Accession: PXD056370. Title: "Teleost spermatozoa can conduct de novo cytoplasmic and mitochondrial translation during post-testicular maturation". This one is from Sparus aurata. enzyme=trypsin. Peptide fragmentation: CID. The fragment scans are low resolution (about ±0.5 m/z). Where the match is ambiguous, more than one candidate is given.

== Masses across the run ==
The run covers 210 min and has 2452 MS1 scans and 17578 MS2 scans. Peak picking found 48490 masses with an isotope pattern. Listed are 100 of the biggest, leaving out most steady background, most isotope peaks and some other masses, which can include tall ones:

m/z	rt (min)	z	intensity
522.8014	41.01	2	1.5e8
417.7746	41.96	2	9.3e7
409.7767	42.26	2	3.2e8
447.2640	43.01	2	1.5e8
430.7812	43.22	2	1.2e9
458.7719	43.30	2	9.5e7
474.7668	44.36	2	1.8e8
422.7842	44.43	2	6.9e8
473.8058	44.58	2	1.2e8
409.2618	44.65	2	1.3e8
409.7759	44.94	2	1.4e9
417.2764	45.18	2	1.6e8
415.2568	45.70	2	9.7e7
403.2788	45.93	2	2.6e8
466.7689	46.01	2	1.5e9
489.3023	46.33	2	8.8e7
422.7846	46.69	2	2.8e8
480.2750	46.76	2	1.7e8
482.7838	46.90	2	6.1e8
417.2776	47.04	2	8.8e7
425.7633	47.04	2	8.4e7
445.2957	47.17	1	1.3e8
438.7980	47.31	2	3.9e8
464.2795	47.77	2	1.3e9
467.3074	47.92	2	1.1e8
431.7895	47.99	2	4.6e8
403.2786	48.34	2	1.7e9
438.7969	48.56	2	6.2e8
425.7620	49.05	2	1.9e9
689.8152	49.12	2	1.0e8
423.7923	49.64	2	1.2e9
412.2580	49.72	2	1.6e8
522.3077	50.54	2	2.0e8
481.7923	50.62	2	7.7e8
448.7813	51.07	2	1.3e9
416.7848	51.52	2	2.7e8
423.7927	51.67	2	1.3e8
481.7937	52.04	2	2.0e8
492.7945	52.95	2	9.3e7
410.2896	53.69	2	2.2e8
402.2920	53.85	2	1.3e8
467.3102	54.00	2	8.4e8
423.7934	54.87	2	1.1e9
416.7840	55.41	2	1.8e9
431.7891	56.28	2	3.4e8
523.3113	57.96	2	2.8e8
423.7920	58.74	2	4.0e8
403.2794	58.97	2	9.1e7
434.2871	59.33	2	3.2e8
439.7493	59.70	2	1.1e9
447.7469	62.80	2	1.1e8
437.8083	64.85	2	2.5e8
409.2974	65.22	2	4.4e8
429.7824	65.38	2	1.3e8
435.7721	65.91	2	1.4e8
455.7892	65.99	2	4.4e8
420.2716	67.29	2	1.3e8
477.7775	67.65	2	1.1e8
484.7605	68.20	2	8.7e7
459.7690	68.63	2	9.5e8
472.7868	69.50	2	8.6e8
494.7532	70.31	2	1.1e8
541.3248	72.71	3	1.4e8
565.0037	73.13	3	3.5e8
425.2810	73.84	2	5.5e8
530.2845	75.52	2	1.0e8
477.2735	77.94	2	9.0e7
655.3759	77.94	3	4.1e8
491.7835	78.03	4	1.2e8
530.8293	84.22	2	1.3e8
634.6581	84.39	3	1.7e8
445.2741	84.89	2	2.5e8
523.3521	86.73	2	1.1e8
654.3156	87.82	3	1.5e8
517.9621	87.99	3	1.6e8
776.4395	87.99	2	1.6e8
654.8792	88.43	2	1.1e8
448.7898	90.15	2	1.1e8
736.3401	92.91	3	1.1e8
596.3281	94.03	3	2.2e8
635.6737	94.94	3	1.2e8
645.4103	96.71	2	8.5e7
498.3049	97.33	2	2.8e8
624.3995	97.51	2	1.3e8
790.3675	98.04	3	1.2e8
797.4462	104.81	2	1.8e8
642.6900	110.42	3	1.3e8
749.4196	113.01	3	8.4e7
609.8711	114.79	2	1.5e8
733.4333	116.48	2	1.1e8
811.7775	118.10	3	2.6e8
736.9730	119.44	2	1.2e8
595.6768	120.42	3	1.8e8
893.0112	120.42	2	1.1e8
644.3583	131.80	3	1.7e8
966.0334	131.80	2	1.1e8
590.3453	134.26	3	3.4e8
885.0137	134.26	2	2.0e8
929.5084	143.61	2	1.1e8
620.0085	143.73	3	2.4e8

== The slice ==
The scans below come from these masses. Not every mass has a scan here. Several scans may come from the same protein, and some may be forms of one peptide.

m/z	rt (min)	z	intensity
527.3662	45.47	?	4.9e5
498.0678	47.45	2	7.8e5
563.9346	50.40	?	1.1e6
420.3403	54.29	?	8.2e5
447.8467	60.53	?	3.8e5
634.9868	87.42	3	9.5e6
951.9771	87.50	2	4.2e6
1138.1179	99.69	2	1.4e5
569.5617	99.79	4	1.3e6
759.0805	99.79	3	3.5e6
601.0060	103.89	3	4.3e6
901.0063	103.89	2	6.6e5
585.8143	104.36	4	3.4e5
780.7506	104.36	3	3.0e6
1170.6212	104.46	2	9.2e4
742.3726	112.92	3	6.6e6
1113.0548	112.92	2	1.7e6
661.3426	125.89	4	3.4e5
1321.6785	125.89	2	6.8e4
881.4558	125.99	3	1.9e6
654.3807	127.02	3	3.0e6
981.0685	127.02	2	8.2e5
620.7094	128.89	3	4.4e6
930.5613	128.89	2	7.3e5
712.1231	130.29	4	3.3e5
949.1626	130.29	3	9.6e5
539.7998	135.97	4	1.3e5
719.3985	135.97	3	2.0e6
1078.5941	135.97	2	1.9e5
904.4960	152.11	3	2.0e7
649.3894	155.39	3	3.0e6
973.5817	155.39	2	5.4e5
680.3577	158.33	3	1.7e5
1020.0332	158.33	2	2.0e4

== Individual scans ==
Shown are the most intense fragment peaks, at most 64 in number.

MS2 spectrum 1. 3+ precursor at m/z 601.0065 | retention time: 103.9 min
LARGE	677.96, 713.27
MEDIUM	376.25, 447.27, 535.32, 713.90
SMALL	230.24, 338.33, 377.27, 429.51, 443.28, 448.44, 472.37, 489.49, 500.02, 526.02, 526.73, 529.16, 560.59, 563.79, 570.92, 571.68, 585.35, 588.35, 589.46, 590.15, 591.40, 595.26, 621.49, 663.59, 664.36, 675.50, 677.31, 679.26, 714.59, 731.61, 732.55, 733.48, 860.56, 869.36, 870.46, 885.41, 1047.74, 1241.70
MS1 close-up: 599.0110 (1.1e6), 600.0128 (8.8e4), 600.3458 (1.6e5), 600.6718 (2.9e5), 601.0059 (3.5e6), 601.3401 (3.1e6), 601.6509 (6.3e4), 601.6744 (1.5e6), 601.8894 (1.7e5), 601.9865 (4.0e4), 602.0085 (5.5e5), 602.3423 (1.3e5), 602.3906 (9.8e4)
Peptide: (+229.16)-EENPGISIGDIAK(+229.16)
Certainty: 99%
Interpreted peaks:
| m/z | ion |
|---|---|
| 376.25 | y1 +K(+229.16) |
| 447.27 | y2 +A |
| 732.55 | y5 +GDI |
| 869.36 | b6 |
| 535.32 | b8 2+ +SI |
| 563.79 | b9 2+ +G |
| 621.49 | b10 2+ +D |
| 677.96 | b11 2+ +I |
| 713.27 | b12 2+ +A |
| 714.59 | y5-H2O |
| 595.26 | prec-H2O 3+ |
| 377.27 | y1 iso1 |
| 448.44 | y2 iso1 |
| 733.48 | y5 iso1 |
| 870.46 | b6 iso1 |

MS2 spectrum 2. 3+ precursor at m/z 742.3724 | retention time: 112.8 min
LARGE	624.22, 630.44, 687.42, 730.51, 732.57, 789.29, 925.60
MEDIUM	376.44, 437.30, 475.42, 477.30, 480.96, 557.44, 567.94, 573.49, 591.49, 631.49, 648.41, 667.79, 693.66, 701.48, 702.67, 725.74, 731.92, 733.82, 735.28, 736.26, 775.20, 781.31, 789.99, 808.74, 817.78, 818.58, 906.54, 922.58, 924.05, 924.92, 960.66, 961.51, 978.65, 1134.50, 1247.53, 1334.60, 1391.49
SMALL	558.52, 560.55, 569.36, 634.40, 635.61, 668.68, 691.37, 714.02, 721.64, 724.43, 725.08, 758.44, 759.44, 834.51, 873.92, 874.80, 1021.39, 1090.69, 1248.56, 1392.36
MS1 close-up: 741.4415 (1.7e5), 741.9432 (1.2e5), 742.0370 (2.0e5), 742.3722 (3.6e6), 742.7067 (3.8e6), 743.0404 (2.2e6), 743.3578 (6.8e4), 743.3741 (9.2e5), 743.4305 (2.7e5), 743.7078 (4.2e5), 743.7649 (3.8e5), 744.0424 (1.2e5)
Peptide: (+42.01)-MK(+229.16)MEDMPLSGQDNTK(+229.16)
Certainty: 95%
Interpreted peaks:
| m/z | ion |
|---|---|
| 376.44 | y1 +K(+229.16) |
| 477.30 | y2 +T |
| 591.49 | y3 +N |
| 834.51 | y5 +QD |
| 978.65 | y7 +SG |
| 906.54 | b5 |
| 1134.50 | b7 +MP |
| 567.94 | b7 2+ |
| 1247.53 | b8 +L |
| 624.22 | b8 2+ |
| 1334.60 | b9 +S |
| 667.79 | b9 2+ |
| 1391.49 | b10 +G |
| 817.78 | b12 2+ +QD |
| 874.80 | b13 2+ +N |
| 925.60 | b14 2+ +T |
| 687.42 | b10-H2O 2+ |
| 634.40 | a3 |
| 1248.56 | b8 iso1 |
| 1392.36 | b10 iso1 |

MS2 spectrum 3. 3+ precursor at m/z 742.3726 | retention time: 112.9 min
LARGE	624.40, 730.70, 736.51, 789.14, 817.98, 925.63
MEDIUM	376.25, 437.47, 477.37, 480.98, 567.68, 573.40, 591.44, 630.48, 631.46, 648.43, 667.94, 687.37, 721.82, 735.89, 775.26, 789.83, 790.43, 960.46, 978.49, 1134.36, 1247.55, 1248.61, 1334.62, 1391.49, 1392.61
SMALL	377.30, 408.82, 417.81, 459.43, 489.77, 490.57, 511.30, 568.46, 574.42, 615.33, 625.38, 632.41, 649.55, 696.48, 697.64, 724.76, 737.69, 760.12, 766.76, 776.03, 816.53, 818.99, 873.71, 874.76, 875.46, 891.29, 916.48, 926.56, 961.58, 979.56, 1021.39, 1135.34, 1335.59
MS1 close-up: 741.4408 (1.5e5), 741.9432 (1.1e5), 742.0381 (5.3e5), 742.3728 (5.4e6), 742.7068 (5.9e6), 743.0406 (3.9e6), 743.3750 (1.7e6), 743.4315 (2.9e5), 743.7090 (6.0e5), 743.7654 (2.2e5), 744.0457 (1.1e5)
Same precursor as scan 2 and at about the same time. The peaks in common include scan 2's b10, b12 2+, b13 2+, b14 2+, y1, y2, y3 and y7.
Peptide: (+42.01)-MK(+229.16)MEDMPLSGQDNTK(+229.16)
Certainty: 95%
Interpreted peaks:
| m/z | ion |
|---|---|
| 376.25 | y1 +K(+229.16) |
| 477.37 | y2 +T |
| 591.44 | y3 +N |
| 417.81 | y5 2+ +QD |
| 978.49 | y7 +SG |
| 489.77 | y7 2+ |
| 1134.36 | b7 |
| 567.68 | b7 2+ |
| 1247.55 | b8 +L |
| 624.40 | b8 2+ |
| 1334.62 | b9 +S |
| 667.94 | b9 2+ |
| 1391.49 | b10 +G |
| 696.48 | b10 2+ |
| 817.98 | b12 2+ +QD |
| 874.76 | b13 2+ +N |
| 925.63 | b14 2+ +T |
| 573.40 | y3-H2O |
| 960.46 | y7-H2O |
| 615.33 | b8-H2O 2+ |
| 687.37 | b10-H2O 2+ |
| 916.48 | b14-H2O 2+ |
| 736.51 | prec-H2O 3+ |
| 377.30 | y1 iso1 |
| 961.58 | y7-H2O iso1 |
| 979.56 | y7 iso1 |
| 1135.34 | b7 iso1 |
| 1248.61 | b8 iso1 |
| 1335.59 | b9 iso1 |
| 1392.61 | b10 iso1 |

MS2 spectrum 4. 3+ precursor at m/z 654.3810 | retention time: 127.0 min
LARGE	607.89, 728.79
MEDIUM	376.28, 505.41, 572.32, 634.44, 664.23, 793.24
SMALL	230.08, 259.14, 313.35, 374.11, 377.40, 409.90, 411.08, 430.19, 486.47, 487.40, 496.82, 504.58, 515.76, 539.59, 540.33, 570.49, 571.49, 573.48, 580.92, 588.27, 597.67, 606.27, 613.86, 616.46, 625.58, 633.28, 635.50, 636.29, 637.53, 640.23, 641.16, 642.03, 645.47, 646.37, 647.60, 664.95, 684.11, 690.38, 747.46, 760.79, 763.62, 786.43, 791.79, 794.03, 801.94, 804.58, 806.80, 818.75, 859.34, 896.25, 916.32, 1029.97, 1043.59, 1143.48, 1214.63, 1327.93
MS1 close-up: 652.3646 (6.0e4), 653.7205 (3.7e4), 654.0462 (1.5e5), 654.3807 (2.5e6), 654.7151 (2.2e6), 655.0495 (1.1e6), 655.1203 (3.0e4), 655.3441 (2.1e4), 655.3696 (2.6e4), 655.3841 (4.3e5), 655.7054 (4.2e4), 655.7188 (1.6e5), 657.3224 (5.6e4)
Peptide: (+229.16)-IAYINPELALEEK(+229.16)
Certainty: 99%
Interpreted peaks:
| m/z | ion |
|---|---|
| 376.28 | y1 +K(+229.16) |
| 505.41 | y2 +E |
| 634.44 | y3 +E |
| 747.46 | y4 +L |
| 690.38 | b4 |
| 804.58 | b5 +N |
| 515.76 | b7 2+ +PE |
| 572.32 | b8 2+ +L |
| 1214.63 | b9 +A |
| 607.89 | b9 2+ |
| 1327.93 | b10 +L |
| 664.23 | b10 2+ |
| 728.79 | b11 2+ +E |
| 793.24 | b12 2+ +E |
| 487.40 | y2-H2O |
| 616.46 | y3-H2O |
| 377.40 | y1 iso1 |
| 635.50 | y3 iso1 |

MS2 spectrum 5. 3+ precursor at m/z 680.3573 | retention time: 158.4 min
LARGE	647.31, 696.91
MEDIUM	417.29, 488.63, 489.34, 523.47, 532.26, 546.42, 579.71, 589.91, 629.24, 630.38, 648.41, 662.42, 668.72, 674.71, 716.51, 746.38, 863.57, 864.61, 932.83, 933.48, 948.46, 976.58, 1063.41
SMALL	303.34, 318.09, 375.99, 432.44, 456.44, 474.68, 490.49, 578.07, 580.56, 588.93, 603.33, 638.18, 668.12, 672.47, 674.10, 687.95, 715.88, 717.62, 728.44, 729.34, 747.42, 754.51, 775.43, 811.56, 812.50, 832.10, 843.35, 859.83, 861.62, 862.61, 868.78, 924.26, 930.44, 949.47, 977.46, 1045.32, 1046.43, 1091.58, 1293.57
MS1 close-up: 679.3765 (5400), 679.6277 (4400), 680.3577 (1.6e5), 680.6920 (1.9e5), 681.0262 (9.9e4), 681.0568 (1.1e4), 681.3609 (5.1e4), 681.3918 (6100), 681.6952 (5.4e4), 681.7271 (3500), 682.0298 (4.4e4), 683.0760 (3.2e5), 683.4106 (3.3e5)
Peptide: (+229.16)-ILFIFIDSDVDDNQR
Certainty: 99%
Interpreted peaks:
| m/z | ion |
|---|---|
| 303.34 | y2 +QR |
| 417.29 | y3 +N |
| 532.26 | y4 +D |
| 647.31 | y5 +D |
| 746.38 | y6 +V |
| 948.46 | y8 +SD |
| 474.68 | y8 2+ |
| 1063.41 | y9 +D |
| 588.93 | y10 2+ +I |
| 662.42 | y11 2+ +F |
| 456.44 | b2 +(+229.16)-IL |
| 603.33 | b3 +F |
| 716.51 | b4 +I |
| 863.57 | b5 +F |
| 976.58 | b6 +I |
| 1091.58 | b7 +D |
| 546.42 | b7 2+ |
| 589.91 | b8 2+ +S |
| 696.91 | b10 2+ +DV |
| 754.51 | b11 2+ +D |
| 932.83 | b14 2+ +DNQ |
| 629.24 | y5-H2O |
| 728.44 | y6-H2O |
| 843.35 | y7-H2O |
| 930.44 | y8-H2O |
| 1046.43 | y9-NH3 |
| 523.47 | y9-H2O 2+ |
| 687.95 | b10-H2O 2+ |
| 674.71 | prec-H2O 3+ |
| 648.41 | y5 iso1 |
| 717.62 | b4 iso1 |
| 747.42 | y6 iso1 |
| 864.61 | b5 iso1 |
| 949.47 | y8 iso1 |
| 977.46 | b6 iso1 |

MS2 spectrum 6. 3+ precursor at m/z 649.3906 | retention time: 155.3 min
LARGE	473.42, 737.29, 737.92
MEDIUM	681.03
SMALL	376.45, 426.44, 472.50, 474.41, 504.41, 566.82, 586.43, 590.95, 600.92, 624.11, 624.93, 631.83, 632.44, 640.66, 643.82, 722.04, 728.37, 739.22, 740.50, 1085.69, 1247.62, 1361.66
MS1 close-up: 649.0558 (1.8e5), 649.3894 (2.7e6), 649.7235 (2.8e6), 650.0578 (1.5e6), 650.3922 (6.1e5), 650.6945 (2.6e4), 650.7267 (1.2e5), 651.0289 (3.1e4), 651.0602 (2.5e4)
Peptide: (+229.16)-EVLGLLDDYLIPK(+229.16)
Certainty: 90%
Interpreted peaks:
| m/z | ion |
|---|---|
| 473.42 | y2 +PK(+229.16) |
| 586.43 | y3 +I |
| 681.03 | b10 2+ |
| 737.29 | b11 2+ +I |
| 643.82 | prec-H2O 3+ |
| 474.41 | y2 iso1 |

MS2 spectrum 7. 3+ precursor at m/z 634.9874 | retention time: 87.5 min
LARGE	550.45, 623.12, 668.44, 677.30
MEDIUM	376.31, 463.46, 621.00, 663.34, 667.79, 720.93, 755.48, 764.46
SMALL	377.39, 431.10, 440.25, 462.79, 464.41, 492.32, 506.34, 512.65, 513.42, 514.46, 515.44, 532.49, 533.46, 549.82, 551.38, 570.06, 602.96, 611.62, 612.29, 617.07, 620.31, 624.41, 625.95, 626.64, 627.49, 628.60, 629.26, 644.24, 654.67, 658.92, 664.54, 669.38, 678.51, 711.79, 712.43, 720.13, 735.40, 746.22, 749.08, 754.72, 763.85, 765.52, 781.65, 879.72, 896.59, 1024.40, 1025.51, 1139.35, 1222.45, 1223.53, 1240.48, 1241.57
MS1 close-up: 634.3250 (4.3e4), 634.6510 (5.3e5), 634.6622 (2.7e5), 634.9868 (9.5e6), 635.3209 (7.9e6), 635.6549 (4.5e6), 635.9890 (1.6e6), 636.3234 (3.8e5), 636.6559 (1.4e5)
Peptide: (+229.16)-YIC(+57.02)DNQDTISSK(+229.16) as its M+1 isotope
Certainty: 85%
Close rivals: (+229.16)-RFAC(+57.02)DIC(+57.02)SNSSK(+229.16) [10%]
Different peptides fit this precursor.
Interpreted peaks (best match):
| m/z | ion |
|---|---|
| 376.31 | y1 +K(+229.16) |
| 463.46 | y2 +S |
| 550.45 | y3 +S |
| 663.34 | y4 +I |
| 764.46 | y5 +T |
| 755.48 | y11 2+ |
| 620.31 | b8 2+ |
| 677.30 | b9 2+ +I |
| 763.85 | b11 2+ +SS |
| 667.79 | b9-H2O 2+ |
| 377.39 | y1 iso1 |
| 464.41 | y2 iso1 |
| 551.38 | y3 iso1 |
| 765.52 | y5 iso1 |

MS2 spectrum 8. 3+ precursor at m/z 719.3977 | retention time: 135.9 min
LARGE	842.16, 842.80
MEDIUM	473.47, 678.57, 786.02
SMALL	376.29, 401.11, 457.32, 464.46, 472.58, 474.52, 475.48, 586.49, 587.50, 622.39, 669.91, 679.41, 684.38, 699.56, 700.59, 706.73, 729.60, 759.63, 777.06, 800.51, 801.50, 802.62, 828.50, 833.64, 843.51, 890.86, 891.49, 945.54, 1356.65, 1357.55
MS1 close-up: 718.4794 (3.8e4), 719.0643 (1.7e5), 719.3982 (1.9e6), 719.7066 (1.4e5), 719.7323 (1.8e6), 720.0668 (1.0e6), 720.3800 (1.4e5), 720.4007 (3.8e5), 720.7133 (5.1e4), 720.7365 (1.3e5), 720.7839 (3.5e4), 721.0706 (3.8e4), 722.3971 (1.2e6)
Peptide: (+229.16)-DITEASVFDSYILPK(+229.16)
Certainty: 90%
Interpreted peaks:
| m/z | ion |
|---|---|
| 376.29 | y1 +K(+229.16) |
| 586.49 | y3 +LP |
| 945.54 | b7 |
| 729.60 | b11 2+ |
| 786.02 | b12 2+ +I |
| 842.80 | b13 2+ +L |
| 464.46 | b7-H2O 2+ |
| 473.47 | y2 or b7 2+ |
| 587.50 | y3 iso1 |

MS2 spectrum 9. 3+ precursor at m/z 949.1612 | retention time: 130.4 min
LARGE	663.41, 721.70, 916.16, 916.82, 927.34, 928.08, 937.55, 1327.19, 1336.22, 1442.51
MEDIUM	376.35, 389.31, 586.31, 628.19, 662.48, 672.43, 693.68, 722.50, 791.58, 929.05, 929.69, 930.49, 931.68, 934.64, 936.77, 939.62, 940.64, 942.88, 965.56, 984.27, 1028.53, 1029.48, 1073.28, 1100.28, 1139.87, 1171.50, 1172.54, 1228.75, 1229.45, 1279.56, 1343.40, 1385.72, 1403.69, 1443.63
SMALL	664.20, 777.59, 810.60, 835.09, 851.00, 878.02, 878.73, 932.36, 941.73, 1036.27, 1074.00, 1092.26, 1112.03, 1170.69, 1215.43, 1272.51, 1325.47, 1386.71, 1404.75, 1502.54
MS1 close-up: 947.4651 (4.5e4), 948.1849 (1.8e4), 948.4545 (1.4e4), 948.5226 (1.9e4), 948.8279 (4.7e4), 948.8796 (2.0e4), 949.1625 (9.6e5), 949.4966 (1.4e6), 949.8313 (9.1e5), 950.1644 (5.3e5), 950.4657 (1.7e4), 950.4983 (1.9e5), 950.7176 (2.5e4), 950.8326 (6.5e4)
Peptide: (+229.16)-EQTEQALAATAVPLEVSSEC(+57.02)LTLR
Certainty: 99%
Interpreted peaks:
| m/z | ion |
|---|---|
| 389.31 | y3 +TLR |
| 662.48 | y5 +C(+57.02)L |
| 1403.69 | y12 |
| 1502.54 | y13 +V |
| 916.16 | b6 |
| 1029.48 | b7 +L |
| 1100.28 | b8 +A |
| 1171.50 | b9 +A |
| 586.31 | b9 2+ |
| 1272.51 | b10 +T |
| 1343.40 | b11 +A |
| 672.43 | b11 2+ |
| 1442.51 | b12 +V |
| 721.70 | b12 2+ |
| 940.64 | b16 2+ |
| 984.27 | b17 2+ +S |
| 1028.53 | b18 2+ +S |
| 1092.26 | b19 2+ +E |
| 1229.45 | b21 2+ +C(+57.02)L |
| 1279.56 | b22 2+ +T |
| 1336.22 | b23 2+ +L |
| 1325.47 | b11-H2O |
| 1327.19 | b23-H2O 2+ |
| 965.56 | y18 2+ or y8 |
| 1404.75 | y12 iso1 |
| 1443.63 | b12 iso1 |

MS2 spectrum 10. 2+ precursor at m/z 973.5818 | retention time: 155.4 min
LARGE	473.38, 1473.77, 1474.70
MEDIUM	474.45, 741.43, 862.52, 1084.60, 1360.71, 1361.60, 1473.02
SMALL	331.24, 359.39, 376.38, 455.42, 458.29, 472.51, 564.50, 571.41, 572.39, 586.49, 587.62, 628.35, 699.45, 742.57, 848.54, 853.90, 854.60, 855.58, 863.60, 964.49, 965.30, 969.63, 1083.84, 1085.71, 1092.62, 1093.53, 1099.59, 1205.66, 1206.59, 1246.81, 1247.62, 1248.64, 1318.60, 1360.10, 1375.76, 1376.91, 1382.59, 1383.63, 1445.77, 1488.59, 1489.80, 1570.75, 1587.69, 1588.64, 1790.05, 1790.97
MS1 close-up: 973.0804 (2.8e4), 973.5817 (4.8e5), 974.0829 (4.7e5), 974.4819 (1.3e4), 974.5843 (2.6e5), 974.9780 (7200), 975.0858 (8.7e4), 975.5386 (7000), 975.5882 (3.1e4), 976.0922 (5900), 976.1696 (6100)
Peptide: (+229.16)-EVLGLLDDYLIPK(+229.16)
Certainty: 99%
Interpreted peaks:
| m/z | ion |
|---|---|
| 376.38 | y1 +K(+229.16) |
| 473.38 | y2 +P |
| 586.49 | y3 +I |
| 699.45 | y4 +L |
| 862.52 | y5 +Y |
| 1092.62 | y7 +DD |
| 1205.66 | y8 +L |
| 1375.76 | y10 +GL |
| 458.29 | b2 +(+229.16)-EV |
| 571.41 | b3 +L |
| 628.35 | b4 +G |
| 741.43 | b5 +L |
| 854.60 | b6 +L |
| 969.63 | b7 +D |
| 1084.60 | b8 +D |
| 1247.62 | b9 +Y |
| 1360.71 | b10 +L |
| 1473.77 | b11 +I |
| 331.24 | a1 |
| 964.49 | prec-H2O 2+ |
| 474.45 | y2 iso1 |
| 572.39 | b3 iso1 |
| 587.62 | y3 iso1 |
| 742.57 | b5 iso1 |
| 855.58 | b6 iso1 |
| 863.60 | y5 iso1 |
| 1085.71 | b8 iso1 |
| 1093.53 | y7 iso1 |
| 1206.59 | y8 iso1 |
| 1248.64 | b9 iso1 |
| 1361.60 | b10 iso1 |
| 1376.91 | y10 iso1 |
| 1474.70 | b11 iso1 |

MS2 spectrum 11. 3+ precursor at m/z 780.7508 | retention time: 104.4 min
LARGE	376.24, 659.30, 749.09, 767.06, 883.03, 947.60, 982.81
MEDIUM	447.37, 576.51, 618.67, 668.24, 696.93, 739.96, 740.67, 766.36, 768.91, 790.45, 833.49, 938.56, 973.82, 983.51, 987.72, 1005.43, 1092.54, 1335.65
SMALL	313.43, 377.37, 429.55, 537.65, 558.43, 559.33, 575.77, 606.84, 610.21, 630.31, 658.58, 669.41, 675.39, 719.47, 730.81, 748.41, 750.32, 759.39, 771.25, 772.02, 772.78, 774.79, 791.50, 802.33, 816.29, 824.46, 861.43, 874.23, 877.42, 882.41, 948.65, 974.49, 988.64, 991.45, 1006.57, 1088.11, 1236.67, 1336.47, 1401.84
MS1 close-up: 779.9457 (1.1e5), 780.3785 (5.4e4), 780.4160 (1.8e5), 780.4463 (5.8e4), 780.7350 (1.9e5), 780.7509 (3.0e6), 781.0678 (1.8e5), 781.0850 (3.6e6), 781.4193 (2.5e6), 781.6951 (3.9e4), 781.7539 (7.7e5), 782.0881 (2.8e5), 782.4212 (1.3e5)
Peptide: (+229.16)-FGALTSAGSAGSVGSADVEAK(+229.16)
Certainty: 99%
Interpreted peaks:
| m/z | ion |
|---|---|
| 376.24 | y1 +K(+229.16) |
| 447.37 | y2 +A |
| 576.51 | y3 +E |
| 675.39 | y4 +V |
| 790.45 | y5 +D |
| 861.43 | y6 +A |
| 1005.43 | y8 +GS |
| 719.47 | b5 |
| 877.42 | b7 +SA |
| 1092.54 | b10 +GSA |
| 575.77 | b11 2+ +G |
| 1236.67 | b12 +S |
| 1335.65 | b13 +V |
| 668.24 | b13 2+ |
| 696.93 | b14 2+ +G |
| 740.67 | b15 2+ +S |
| 833.49 | b17 2+ +AD |
| 883.03 | b18 2+ +V |
| 947.60 | b19 2+ +E |
| 558.43 | y3-H2O |
| 559.33 | y3-NH3 |
| 659.30 | b13-H2O 2+ |
| 767.06 | b16-H2O 2+ |
| 824.46 | b17-H2O 2+ |
| 874.23 | b18-H2O 2+ |
| 938.56 | b19-H2O 2+ |
| 618.67 | b12 2+ or b4 |
| 982.81 | y20 2+ or b20 2+ |
| 774.79 | prec-H2O 3+ |
| 791.50 | y5 iso1 |
| 1006.57 | y8 iso1 |
| 1336.47 | b13 iso1 |

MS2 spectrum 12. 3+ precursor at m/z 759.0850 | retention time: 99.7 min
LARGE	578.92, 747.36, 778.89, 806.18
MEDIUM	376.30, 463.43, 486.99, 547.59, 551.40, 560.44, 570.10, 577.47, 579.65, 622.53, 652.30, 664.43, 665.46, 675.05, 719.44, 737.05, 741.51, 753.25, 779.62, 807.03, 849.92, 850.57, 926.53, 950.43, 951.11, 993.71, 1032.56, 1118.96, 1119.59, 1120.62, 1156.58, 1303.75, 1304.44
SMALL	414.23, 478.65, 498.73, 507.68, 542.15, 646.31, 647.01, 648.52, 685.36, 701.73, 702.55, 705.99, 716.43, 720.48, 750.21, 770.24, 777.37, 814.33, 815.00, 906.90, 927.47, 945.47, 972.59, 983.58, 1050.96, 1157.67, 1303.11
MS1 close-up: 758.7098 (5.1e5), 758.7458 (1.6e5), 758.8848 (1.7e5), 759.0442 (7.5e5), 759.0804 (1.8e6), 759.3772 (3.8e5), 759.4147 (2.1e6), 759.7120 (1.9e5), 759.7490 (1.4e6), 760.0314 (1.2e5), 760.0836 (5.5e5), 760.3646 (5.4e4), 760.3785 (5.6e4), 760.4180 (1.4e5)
Peptide: (+229.16)-FGLPAETSSPSPGVAANSK(+229.16)
Certainty: 90%
Interpreted peaks:
| m/z | ion |
|---|---|
| 376.30 | y1 +K(+229.16) |
| 463.43 | y2 +S |
| 577.47 | y3 +N |
| 648.52 | y4 +A |
| 719.44 | y5 +A |
| 972.59 | y8 +PGV |
| 486.99 | y8 2+ |
| 1156.58 | y10 +PS |
| 578.92 | y10 2+ |
| 622.53 | y11 2+ +S |
| 716.43 | y13 2+ +TS |
| 945.47 | b7 |
| 1032.56 | b8 +S |
| 1119.59 | b9 +S |
| 560.44 | b9 2+ |
| 1303.75 | b11 +PS |
| 652.30 | b11 2+ |
| 778.89 | b14 2+ +PGV |
| 849.92 | b16 2+ +AA |
| 906.90 | b17 2+ +N |
| 551.40 | b9-H2O 2+ |
| 950.43 | b18 2+ or y18 2+ |
| 753.25 | prec-H2O 3+ |
| 1120.62 | b9 iso1 |
| 1157.67 | y10 iso1 |

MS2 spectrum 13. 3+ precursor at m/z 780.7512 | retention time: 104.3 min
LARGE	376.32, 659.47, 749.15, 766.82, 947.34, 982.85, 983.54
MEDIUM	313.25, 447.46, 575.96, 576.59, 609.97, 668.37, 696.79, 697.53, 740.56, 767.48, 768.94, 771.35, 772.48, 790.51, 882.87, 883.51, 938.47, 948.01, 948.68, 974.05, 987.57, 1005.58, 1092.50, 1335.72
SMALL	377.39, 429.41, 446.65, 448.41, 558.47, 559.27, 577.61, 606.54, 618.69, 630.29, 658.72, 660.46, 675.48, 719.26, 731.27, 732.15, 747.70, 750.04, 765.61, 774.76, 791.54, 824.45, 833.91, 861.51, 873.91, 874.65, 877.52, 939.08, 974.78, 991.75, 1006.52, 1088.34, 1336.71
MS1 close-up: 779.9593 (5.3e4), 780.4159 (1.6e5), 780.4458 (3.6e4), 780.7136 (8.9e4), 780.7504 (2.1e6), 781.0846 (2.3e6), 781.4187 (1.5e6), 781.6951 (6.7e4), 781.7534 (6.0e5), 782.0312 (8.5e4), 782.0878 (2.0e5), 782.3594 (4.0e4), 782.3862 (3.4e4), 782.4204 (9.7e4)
Same precursor as scan 11 and at about the same time. Recurring here: scan 11's b19 2+, y1, y2, y3, y4, y5, y6 and y8.
Peptide: (+229.16)-FGALTSAGSAGSVGSADVEAK(+229.16)
Certainty: 99%
Interpreted peaks:
| m/z | ion |
|---|---|
| 376.32 | y1 +K(+229.16) |
| 447.46 | y2 +A |
| 576.59 | y3 +E |
| 675.48 | y4 +V |
| 790.51 | y5 +D |
| 861.51 | y6 +A |
| 948.68 | y7 +S |
| 1005.58 | y8 +G |
| 877.52 | b7 |
| 1092.50 | b10 +GSA |
| 618.69 | b12 2+ +GS |
| 1335.72 | b13 +V |
| 668.37 | b13 2+ |
| 696.79 | b14 2+ +G |
| 740.56 | b15 2+ +S |
| 833.91 | b17 2+ +AD |
| 882.87 | b18 2+ +V |
| 947.34 | b19 2+ +E |
| 429.41 | y2-H2O |
| 558.47 | y3-H2O |
| 772.48 | y5-H2O |
| 987.57 | y8-H2O |
| 609.97 | b12-H2O 2+ |
| 659.47 | b13-H2O 2+ |
| 824.45 | b17-H2O 2+ |
| 873.91 | b18-H2O 2+ |
| 938.47 | b19-H2O 2+ |
| 982.85 | y20 2+ or b20 2+ |
| 774.76 | prec-H2O 3+ |
| 448.41 | y2 iso1 |
| 577.61 | y3 iso1 |
| 791.54 | y5 iso1 |
| 1006.52 | y8 iso1 |
| 1336.71 | b13 iso1 |

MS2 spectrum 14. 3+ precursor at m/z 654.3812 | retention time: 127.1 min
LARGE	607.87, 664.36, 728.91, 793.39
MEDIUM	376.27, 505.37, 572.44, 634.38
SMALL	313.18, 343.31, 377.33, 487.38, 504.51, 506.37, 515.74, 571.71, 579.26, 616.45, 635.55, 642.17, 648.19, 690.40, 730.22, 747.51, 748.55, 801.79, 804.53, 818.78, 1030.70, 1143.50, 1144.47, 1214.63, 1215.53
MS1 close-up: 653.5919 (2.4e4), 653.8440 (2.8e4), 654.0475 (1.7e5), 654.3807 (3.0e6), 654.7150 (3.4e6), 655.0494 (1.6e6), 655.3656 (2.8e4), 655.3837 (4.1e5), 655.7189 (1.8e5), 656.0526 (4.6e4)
Same precursor as scan 4 and at about the same time. The peaks in common include scan 4's b9 2+, b10 2+, b11 2+, b12 2+, y1, y2, y3 and y4.
Peptide: (+229.16)-IAYINPELALEEK(+229.16)
Certainty: 99%
Interpreted peaks:
| m/z | ion |
|---|---|
| 376.27 | y1 +K(+229.16) |
| 505.37 | y2 +E |
| 634.38 | y3 +E |
| 747.51 | y4 +L |
| 343.31 | b1 +(+229.16)-I |
| 690.40 | b4 +AYI |
| 804.53 | b5 +N |
| 1030.70 | b7 +PE |
| 1143.50 | b8 +L |
| 572.44 | b8 2+ |
| 1214.63 | b9 +A |
| 607.87 | b9 2+ |
| 664.36 | b10 2+ +L |
| 728.91 | b11 2+ +E |
| 793.39 | b12 2+ +E |
| 487.38 | y2-H2O |
| 616.45 | y3-H2O |
| 377.33 | y1 iso1 |
| 506.37 | y2 iso1 |
| 635.55 | y3 iso1 |
| 748.55 | y4 iso1 |
| 1144.47 | b8 iso1 |
| 1215.53 | b9 iso1 |

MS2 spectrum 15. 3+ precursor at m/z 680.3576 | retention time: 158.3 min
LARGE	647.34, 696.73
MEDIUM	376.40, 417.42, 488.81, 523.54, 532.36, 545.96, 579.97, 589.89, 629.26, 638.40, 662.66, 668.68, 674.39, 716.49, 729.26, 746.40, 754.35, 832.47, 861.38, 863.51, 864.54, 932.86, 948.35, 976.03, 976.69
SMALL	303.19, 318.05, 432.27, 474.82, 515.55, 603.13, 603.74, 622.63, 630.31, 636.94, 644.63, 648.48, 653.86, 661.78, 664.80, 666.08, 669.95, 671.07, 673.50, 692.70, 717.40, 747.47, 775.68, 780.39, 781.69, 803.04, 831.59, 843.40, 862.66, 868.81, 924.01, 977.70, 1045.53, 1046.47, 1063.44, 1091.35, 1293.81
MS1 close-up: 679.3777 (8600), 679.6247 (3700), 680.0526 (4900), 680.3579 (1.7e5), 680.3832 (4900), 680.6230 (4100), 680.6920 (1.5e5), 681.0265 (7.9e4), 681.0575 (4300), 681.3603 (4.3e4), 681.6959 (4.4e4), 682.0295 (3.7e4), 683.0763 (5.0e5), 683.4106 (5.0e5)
The same precursor as scan 5 and at about the same time. The peaks in common include scan 5's b11 2+, y2, y5, y6, y8, y8 2+, y9 and y11 2+.
Peptide: (+229.16)-ILFIFIDSDVDDNQR
Certainty: 99%
Interpreted peaks:
| m/z | ion |
|---|---|
| 303.19 | y2 +QR |
| 647.34 | y5 +DDN |
| 746.40 | y6 +V |
| 861.38 | y7 +D |
| 948.35 | y8 +S |
| 474.82 | y8 2+ |
| 1063.44 | y9 +D |
| 662.66 | y11 2+ +FI |
| 716.49 | b4 |
| 863.51 | b5 +F |
| 976.69 | b6 +I |
| 589.89 | b8 2+ +DS |
| 1293.81 | b9 +D |
| 696.73 | b10 2+ +V |
| 754.35 | b11 2+ +D |
| 629.26 | y5-H2O |
| 843.40 | y7-H2O |
| 579.97 | y10-H2O 2+ |
| 638.40 | b9-H2O 2+ |
| 803.04 | b12-H2O 2+ |
| 924.01 | b14-H2O 2+ |
| 532.36 | y4 or y9 2+ |
| 674.39 | prec-H2O 3+ |
| 648.48 | y5 iso1 |
| 717.40 | b4 iso1 |
| 747.47 | y6 iso1 |
| 864.54 | b5 iso1 |
| 977.70 | b6 iso1 |

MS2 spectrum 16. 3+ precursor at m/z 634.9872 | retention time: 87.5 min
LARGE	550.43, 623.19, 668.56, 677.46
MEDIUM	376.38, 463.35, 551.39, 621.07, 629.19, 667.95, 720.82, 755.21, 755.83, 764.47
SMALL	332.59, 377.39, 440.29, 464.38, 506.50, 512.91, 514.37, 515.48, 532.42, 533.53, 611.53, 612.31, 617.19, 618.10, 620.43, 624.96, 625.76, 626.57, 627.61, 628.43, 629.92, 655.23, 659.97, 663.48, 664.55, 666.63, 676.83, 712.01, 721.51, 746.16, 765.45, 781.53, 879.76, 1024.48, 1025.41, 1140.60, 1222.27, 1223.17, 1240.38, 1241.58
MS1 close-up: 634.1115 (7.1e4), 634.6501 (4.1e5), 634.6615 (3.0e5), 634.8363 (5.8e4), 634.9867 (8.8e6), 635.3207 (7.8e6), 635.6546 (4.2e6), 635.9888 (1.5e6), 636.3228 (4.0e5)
Peptide: (+229.16)-YIC(+57.02)DNQDTISSK(+229.16) as its M+1 isotope
Certainty: 85%
Close rivals: (+229.16)-RFAC(+57.02)DIC(+57.02)SNSSK(+229.16) [10%]
Different peptides fit this precursor.
Interpreted peaks (best match):
| m/z | ion |
|---|---|
| 376.38 | y1 +K(+229.16) |
| 463.35 | y2 +S |
| 550.43 | y3 +S |
| 663.48 | y4 +I |
| 764.47 | y5 +T |
| 755.83 | y11 2+ |
| 620.43 | b8 2+ |
| 676.83 | b9 2+ +I |
| 720.82 | b10 2+ +S |
| 611.53 | b8-H2O 2+ |
| 667.95 | b9-H2O 2+ |
| 377.39 | y1 iso1 |
| 464.38 | y2 iso1 |
| 551.39 | y3 iso1 |
| 664.55 | y4 iso1 |
| 765.45 | y5 iso1 |

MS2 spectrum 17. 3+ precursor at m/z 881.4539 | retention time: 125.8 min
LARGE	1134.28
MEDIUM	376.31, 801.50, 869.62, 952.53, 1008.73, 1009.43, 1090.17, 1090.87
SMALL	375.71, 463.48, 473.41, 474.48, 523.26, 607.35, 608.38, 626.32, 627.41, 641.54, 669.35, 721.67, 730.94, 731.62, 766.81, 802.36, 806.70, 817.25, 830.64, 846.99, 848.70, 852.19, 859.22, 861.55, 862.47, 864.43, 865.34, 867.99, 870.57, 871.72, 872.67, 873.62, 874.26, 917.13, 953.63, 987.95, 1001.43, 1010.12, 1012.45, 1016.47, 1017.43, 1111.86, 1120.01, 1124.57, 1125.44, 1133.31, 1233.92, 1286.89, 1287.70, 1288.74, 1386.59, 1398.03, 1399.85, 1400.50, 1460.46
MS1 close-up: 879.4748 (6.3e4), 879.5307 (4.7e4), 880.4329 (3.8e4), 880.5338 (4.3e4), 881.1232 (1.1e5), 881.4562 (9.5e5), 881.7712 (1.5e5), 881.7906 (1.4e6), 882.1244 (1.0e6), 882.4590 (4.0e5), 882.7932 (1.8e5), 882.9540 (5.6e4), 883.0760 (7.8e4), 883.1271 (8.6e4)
Peptide: (+229.16)-AAEATDDIPYAIAADDAIYSK(+229.16)
Certainty: 90%
Interpreted peaks:
| m/z | ion |
|---|---|
| 376.31 | y1 +K(+229.16) |
| 626.32 | y3 +YS |
| 1016.47 | b8 |
| 730.94 | b12 2+ |
| 952.53 | b17 2+ |
| 1008.73 | b18 2+ +I |
| 1090.87 | b19 2+ +Y |
| 1134.28 | b20 2+ +S |
| 473.41 | a3 |
| 463.48 | y2 or y6 2+ |
| 627.41 | y3 iso1 |
| 1017.43 | b8 iso1 |

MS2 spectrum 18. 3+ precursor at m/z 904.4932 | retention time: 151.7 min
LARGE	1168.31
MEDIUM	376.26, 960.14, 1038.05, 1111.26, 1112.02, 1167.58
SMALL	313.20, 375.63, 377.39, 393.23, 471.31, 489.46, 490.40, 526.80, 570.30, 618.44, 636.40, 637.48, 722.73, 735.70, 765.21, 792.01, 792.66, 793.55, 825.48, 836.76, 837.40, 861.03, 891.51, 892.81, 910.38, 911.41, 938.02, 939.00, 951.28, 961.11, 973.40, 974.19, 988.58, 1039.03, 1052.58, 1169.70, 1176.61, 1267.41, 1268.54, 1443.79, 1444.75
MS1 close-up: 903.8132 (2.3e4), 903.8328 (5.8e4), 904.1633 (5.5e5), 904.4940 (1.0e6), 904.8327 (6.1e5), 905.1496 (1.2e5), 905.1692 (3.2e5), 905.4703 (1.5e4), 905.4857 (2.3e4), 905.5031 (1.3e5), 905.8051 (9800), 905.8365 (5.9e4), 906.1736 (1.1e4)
Peptide: (+229.16)-YPSFGEAASQPDGLAVVGVFLK(+229.16) as its M+1 isotope
Certainty: 90%
Interpreted peaks:
| m/z | ion |
|---|---|
| 376.26 | y1 +K(+229.16) |
| 489.46 | y2 +L |
| 636.40 | y3 +F |
| 792.66 | y5 +GV |
| 891.51 | y6 +V |
| 1443.79 | y12 |
| 722.73 | y12 2+ |
| 1111.26 | y20 2+ |
| 1052.58 | b8 |
| 526.80 | b8 2+ |
| 1267.41 | b10 +SQ |
| 861.03 | b15 2+ |
| 960.14 | b17 2+ +VV |
| 988.58 | b18 2+ +G |
| 1038.05 | b19 2+ +V |
| 1112.02 | b20 2+ +F |
| 1168.31 | b21 2+ +L |
| 377.39 | y1 iso1 |
| 637.48 | y3 iso1 |
| 793.55 | y5 iso1 |
| 1268.54 | b10 iso1 |
| 1444.75 | y12 iso1 |

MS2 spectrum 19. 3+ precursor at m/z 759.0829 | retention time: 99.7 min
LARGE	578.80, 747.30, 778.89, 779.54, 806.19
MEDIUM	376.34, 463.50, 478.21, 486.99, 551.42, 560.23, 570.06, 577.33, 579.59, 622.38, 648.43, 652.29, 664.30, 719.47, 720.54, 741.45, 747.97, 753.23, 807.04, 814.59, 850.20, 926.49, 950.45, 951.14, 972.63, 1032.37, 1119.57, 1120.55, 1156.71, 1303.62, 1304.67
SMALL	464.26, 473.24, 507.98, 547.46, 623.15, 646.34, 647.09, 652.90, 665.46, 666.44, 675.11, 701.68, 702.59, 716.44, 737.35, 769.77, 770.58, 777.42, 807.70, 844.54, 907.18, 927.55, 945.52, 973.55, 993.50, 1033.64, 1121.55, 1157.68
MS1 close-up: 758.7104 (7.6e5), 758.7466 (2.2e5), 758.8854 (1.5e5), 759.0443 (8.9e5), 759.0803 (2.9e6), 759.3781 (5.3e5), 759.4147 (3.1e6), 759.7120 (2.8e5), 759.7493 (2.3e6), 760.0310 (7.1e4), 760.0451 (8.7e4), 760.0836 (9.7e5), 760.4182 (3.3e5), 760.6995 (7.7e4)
The same precursor as scan 12 and at about the same time. The peaks in common include that scan's y4, y5, y8, y8 2+, y10, y10 2+, y11 2+ and y13 2+.
Peptide: (+229.16)-FGLPAETSSPSPGVAANSK(+229.16)
Certainty: 99%
Interpreted peaks:
| m/z | ion |
|---|---|
| 376.34 | y1 +K(+229.16) |
| 577.33 | y3 +NS |
| 648.43 | y4 +A |
| 719.47 | y5 +A |
| 972.63 | y8 +PGV |
| 486.99 | y8 2+ |
| 1156.71 | y10 +PS |
| 578.80 | y10 2+ |
| 622.38 | y11 2+ +S |
| 716.44 | y13 2+ +TS |
| 547.46 | b3 +(+229.16)-FGL |
| 844.54 | b6 +PAE |
| 945.52 | b7 +T |
| 473.24 | b7 2+ |
| 1119.57 | b9 +SS |
| 560.23 | b9 2+ |
| 1303.62 | b11 +PS |
| 652.29 | b11 2+ |
| 778.89 | b14 2+ +PGV |
| 814.59 | b15 2+ +A |
| 850.20 | b16 2+ +A |
| 907.18 | b17 2+ +N |
| 570.06 | y10-H2O 2+ |
| 551.42 | b9-H2O 2+ |
| 950.45 | b18 2+ or y18 2+ |
| 753.23 | prec-H2O 3+ |
| 720.54 | y5 iso1 |
| 973.55 | y8 iso1 |
| 1120.55 | b9 iso1 |
| 1157.68 | y10 iso1 |
| 1304.67 | b11 iso1 |

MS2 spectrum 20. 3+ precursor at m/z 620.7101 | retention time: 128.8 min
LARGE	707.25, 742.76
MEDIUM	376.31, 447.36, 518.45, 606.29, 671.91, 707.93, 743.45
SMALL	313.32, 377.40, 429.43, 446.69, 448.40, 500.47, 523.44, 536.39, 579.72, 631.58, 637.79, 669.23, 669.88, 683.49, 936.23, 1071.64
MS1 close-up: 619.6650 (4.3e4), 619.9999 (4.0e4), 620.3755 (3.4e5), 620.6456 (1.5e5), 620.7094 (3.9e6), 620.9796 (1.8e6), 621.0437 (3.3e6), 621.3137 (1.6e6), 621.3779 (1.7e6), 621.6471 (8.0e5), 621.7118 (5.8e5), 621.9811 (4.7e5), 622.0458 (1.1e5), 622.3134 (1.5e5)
Peptide: (+229.16)-GLVAISSDVSALAAK(+229.16)
Certainty: 90%
Interpreted peaks:
| m/z | ion |
|---|---|
| 376.31 | y1 +K(+229.16) |
| 447.36 | y2 +A |
| 518.45 | y3 +A |
| 631.58 | y4 +L |
| 683.49 | b5 |
| 1071.64 | b9 |
| 536.39 | b9 2+ |
| 671.91 | b12 2+ +SAL |
| 707.25 | b13 2+ +A |
| 742.76 | b14 2+ +A |
| 500.47 | y3-H2O |
| 606.29 | b11-H2O 2+ |
| 377.40 | y1 iso1 |
| 448.40 | y2 iso1 |

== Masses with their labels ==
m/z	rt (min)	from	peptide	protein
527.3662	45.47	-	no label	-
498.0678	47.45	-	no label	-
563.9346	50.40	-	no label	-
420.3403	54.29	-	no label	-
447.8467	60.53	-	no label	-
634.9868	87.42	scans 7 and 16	(+229.16)-YIC(+57.02)DNQDTISSK(+229.16) as its M+1 isotope	ALB of Bos taurus, a contaminant
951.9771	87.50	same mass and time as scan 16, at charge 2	(+229.16)-YIC(+57.02)DNQDTISSK(+229.16) as its M+1 isotope	ALB of Bos taurus, a contaminant
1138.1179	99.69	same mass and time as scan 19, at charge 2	(+229.16)-FGLPAETSSPSPGVAANSK(+229.16)	sarnp
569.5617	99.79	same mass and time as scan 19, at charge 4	(+229.16)-FGLPAETSSPSPGVAANSK(+229.16)	sarnp
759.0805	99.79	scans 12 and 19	(+229.16)-FGLPAETSSPSPGVAANSK(+229.16)	sarnp
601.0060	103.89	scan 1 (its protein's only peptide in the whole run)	(+229.16)-EENPGISIGDIAK(+229.16)	HMGB2 (rests on one peptide)
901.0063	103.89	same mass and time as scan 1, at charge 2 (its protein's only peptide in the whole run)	(+229.16)-EENPGISIGDIAK(+229.16)	HMGB2 (rests on one peptide)
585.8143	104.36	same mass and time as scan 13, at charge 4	(+229.16)-FGALTSAGSAGSVGSADVEAK(+229.16)	sarnp
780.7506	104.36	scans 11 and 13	(+229.16)-FGALTSAGSAGSVGSADVEAK(+229.16)	sarnp
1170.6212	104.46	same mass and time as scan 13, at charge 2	(+229.16)-FGALTSAGSAGSVGSADVEAK(+229.16)	sarnp
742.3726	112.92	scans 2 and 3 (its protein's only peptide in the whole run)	(+42.01)-MK(+229.16)MEDMPLSGQDNTK(+229.16)	atxn7l3a (rests on one peptide)
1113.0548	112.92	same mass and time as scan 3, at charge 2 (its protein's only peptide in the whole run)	(+42.01)-MK(+229.16)MEDMPLSGQDNTK(+229.16)	atxn7l3a (rests on one peptide)
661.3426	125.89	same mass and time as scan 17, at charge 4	(+229.16)-AAEATDDIPYAIAADDAIYSK(+229.16)	P4HB
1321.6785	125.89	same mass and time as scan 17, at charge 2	(+229.16)-AAEATDDIPYAIAADDAIYSK(+229.16)	P4HB
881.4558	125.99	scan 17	(+229.16)-AAEATDDIPYAIAADDAIYSK(+229.16)	P4HB
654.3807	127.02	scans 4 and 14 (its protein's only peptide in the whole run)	(+229.16)-IAYINPELALEEK(+229.16)	STIP1 (rests on one peptide)
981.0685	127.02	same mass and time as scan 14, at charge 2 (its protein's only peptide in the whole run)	(+229.16)-IAYINPELALEEK(+229.16)	STIP1 (rests on one peptide)
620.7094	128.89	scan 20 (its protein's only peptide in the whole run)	(+229.16)-GLVAISSDVSALAAK(+229.16)	DLAT (rests on one peptide)
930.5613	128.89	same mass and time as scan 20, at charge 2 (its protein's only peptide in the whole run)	(+229.16)-GLVAISSDVSALAAK(+229.16)	DLAT (rests on one peptide)
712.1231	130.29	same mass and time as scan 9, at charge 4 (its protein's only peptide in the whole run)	(+229.16)-EQTEQALAATAVPLEVSSEC(+57.02)LTLR	TEKT2 (rests on one peptide)
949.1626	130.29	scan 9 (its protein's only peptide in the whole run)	(+229.16)-EQTEQALAATAVPLEVSSEC(+57.02)LTLR	TEKT2 (rests on one peptide)
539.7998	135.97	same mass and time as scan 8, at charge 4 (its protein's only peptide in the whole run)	(+229.16)-DITEASVFDSYILPK(+229.16)	RPS26 (rests on one peptide)
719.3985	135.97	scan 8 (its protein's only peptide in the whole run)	(+229.16)-DITEASVFDSYILPK(+229.16)	RPS26 (rests on one peptide)
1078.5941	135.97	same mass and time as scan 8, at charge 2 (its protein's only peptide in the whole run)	(+229.16)-DITEASVFDSYILPK(+229.16)	RPS26 (rests on one peptide)
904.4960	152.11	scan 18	(+229.16)-YPSFGEAASQPDGLAVVGVFLK(+229.16) as its M+1 isotope	cahz
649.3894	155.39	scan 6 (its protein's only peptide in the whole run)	(+229.16)-EVLGLLDDYLIPK(+229.16)	Tyrosine 3-monooxygenase/tryptophan 5-monooxygenase activation protein, beta polypeptide like (A0A671V5M6) (rests on one peptide)
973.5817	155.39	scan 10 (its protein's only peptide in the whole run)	(+229.16)-EVLGLLDDYLIPK(+229.16)	Tyrosine 3-monooxygenase/tryptophan 5-monooxygenase activation protein, beta polypeptide like (A0A671V5M6) (rests on one peptide)
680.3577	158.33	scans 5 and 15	(+229.16)-ILFIFIDSDVDDNQR	P4HB
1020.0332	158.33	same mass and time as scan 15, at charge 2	(+229.16)-ILFIFIDSDVDDNQR	P4HB

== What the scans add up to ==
- Scans 5, 15 and 17: 2 peptides of Protein disulfide-isomerase (P4HB, A0A671TNP4). These scans cover residues 173-193 and 284-298 of its 518 residues.
- Scans 11, 12, 13 and 19: 2 peptides of SAP domain containing ribonucleoprotein (sarnp, A0A671UZD7). These scans cover residues 132-150 and 189-209 of its 220 residues.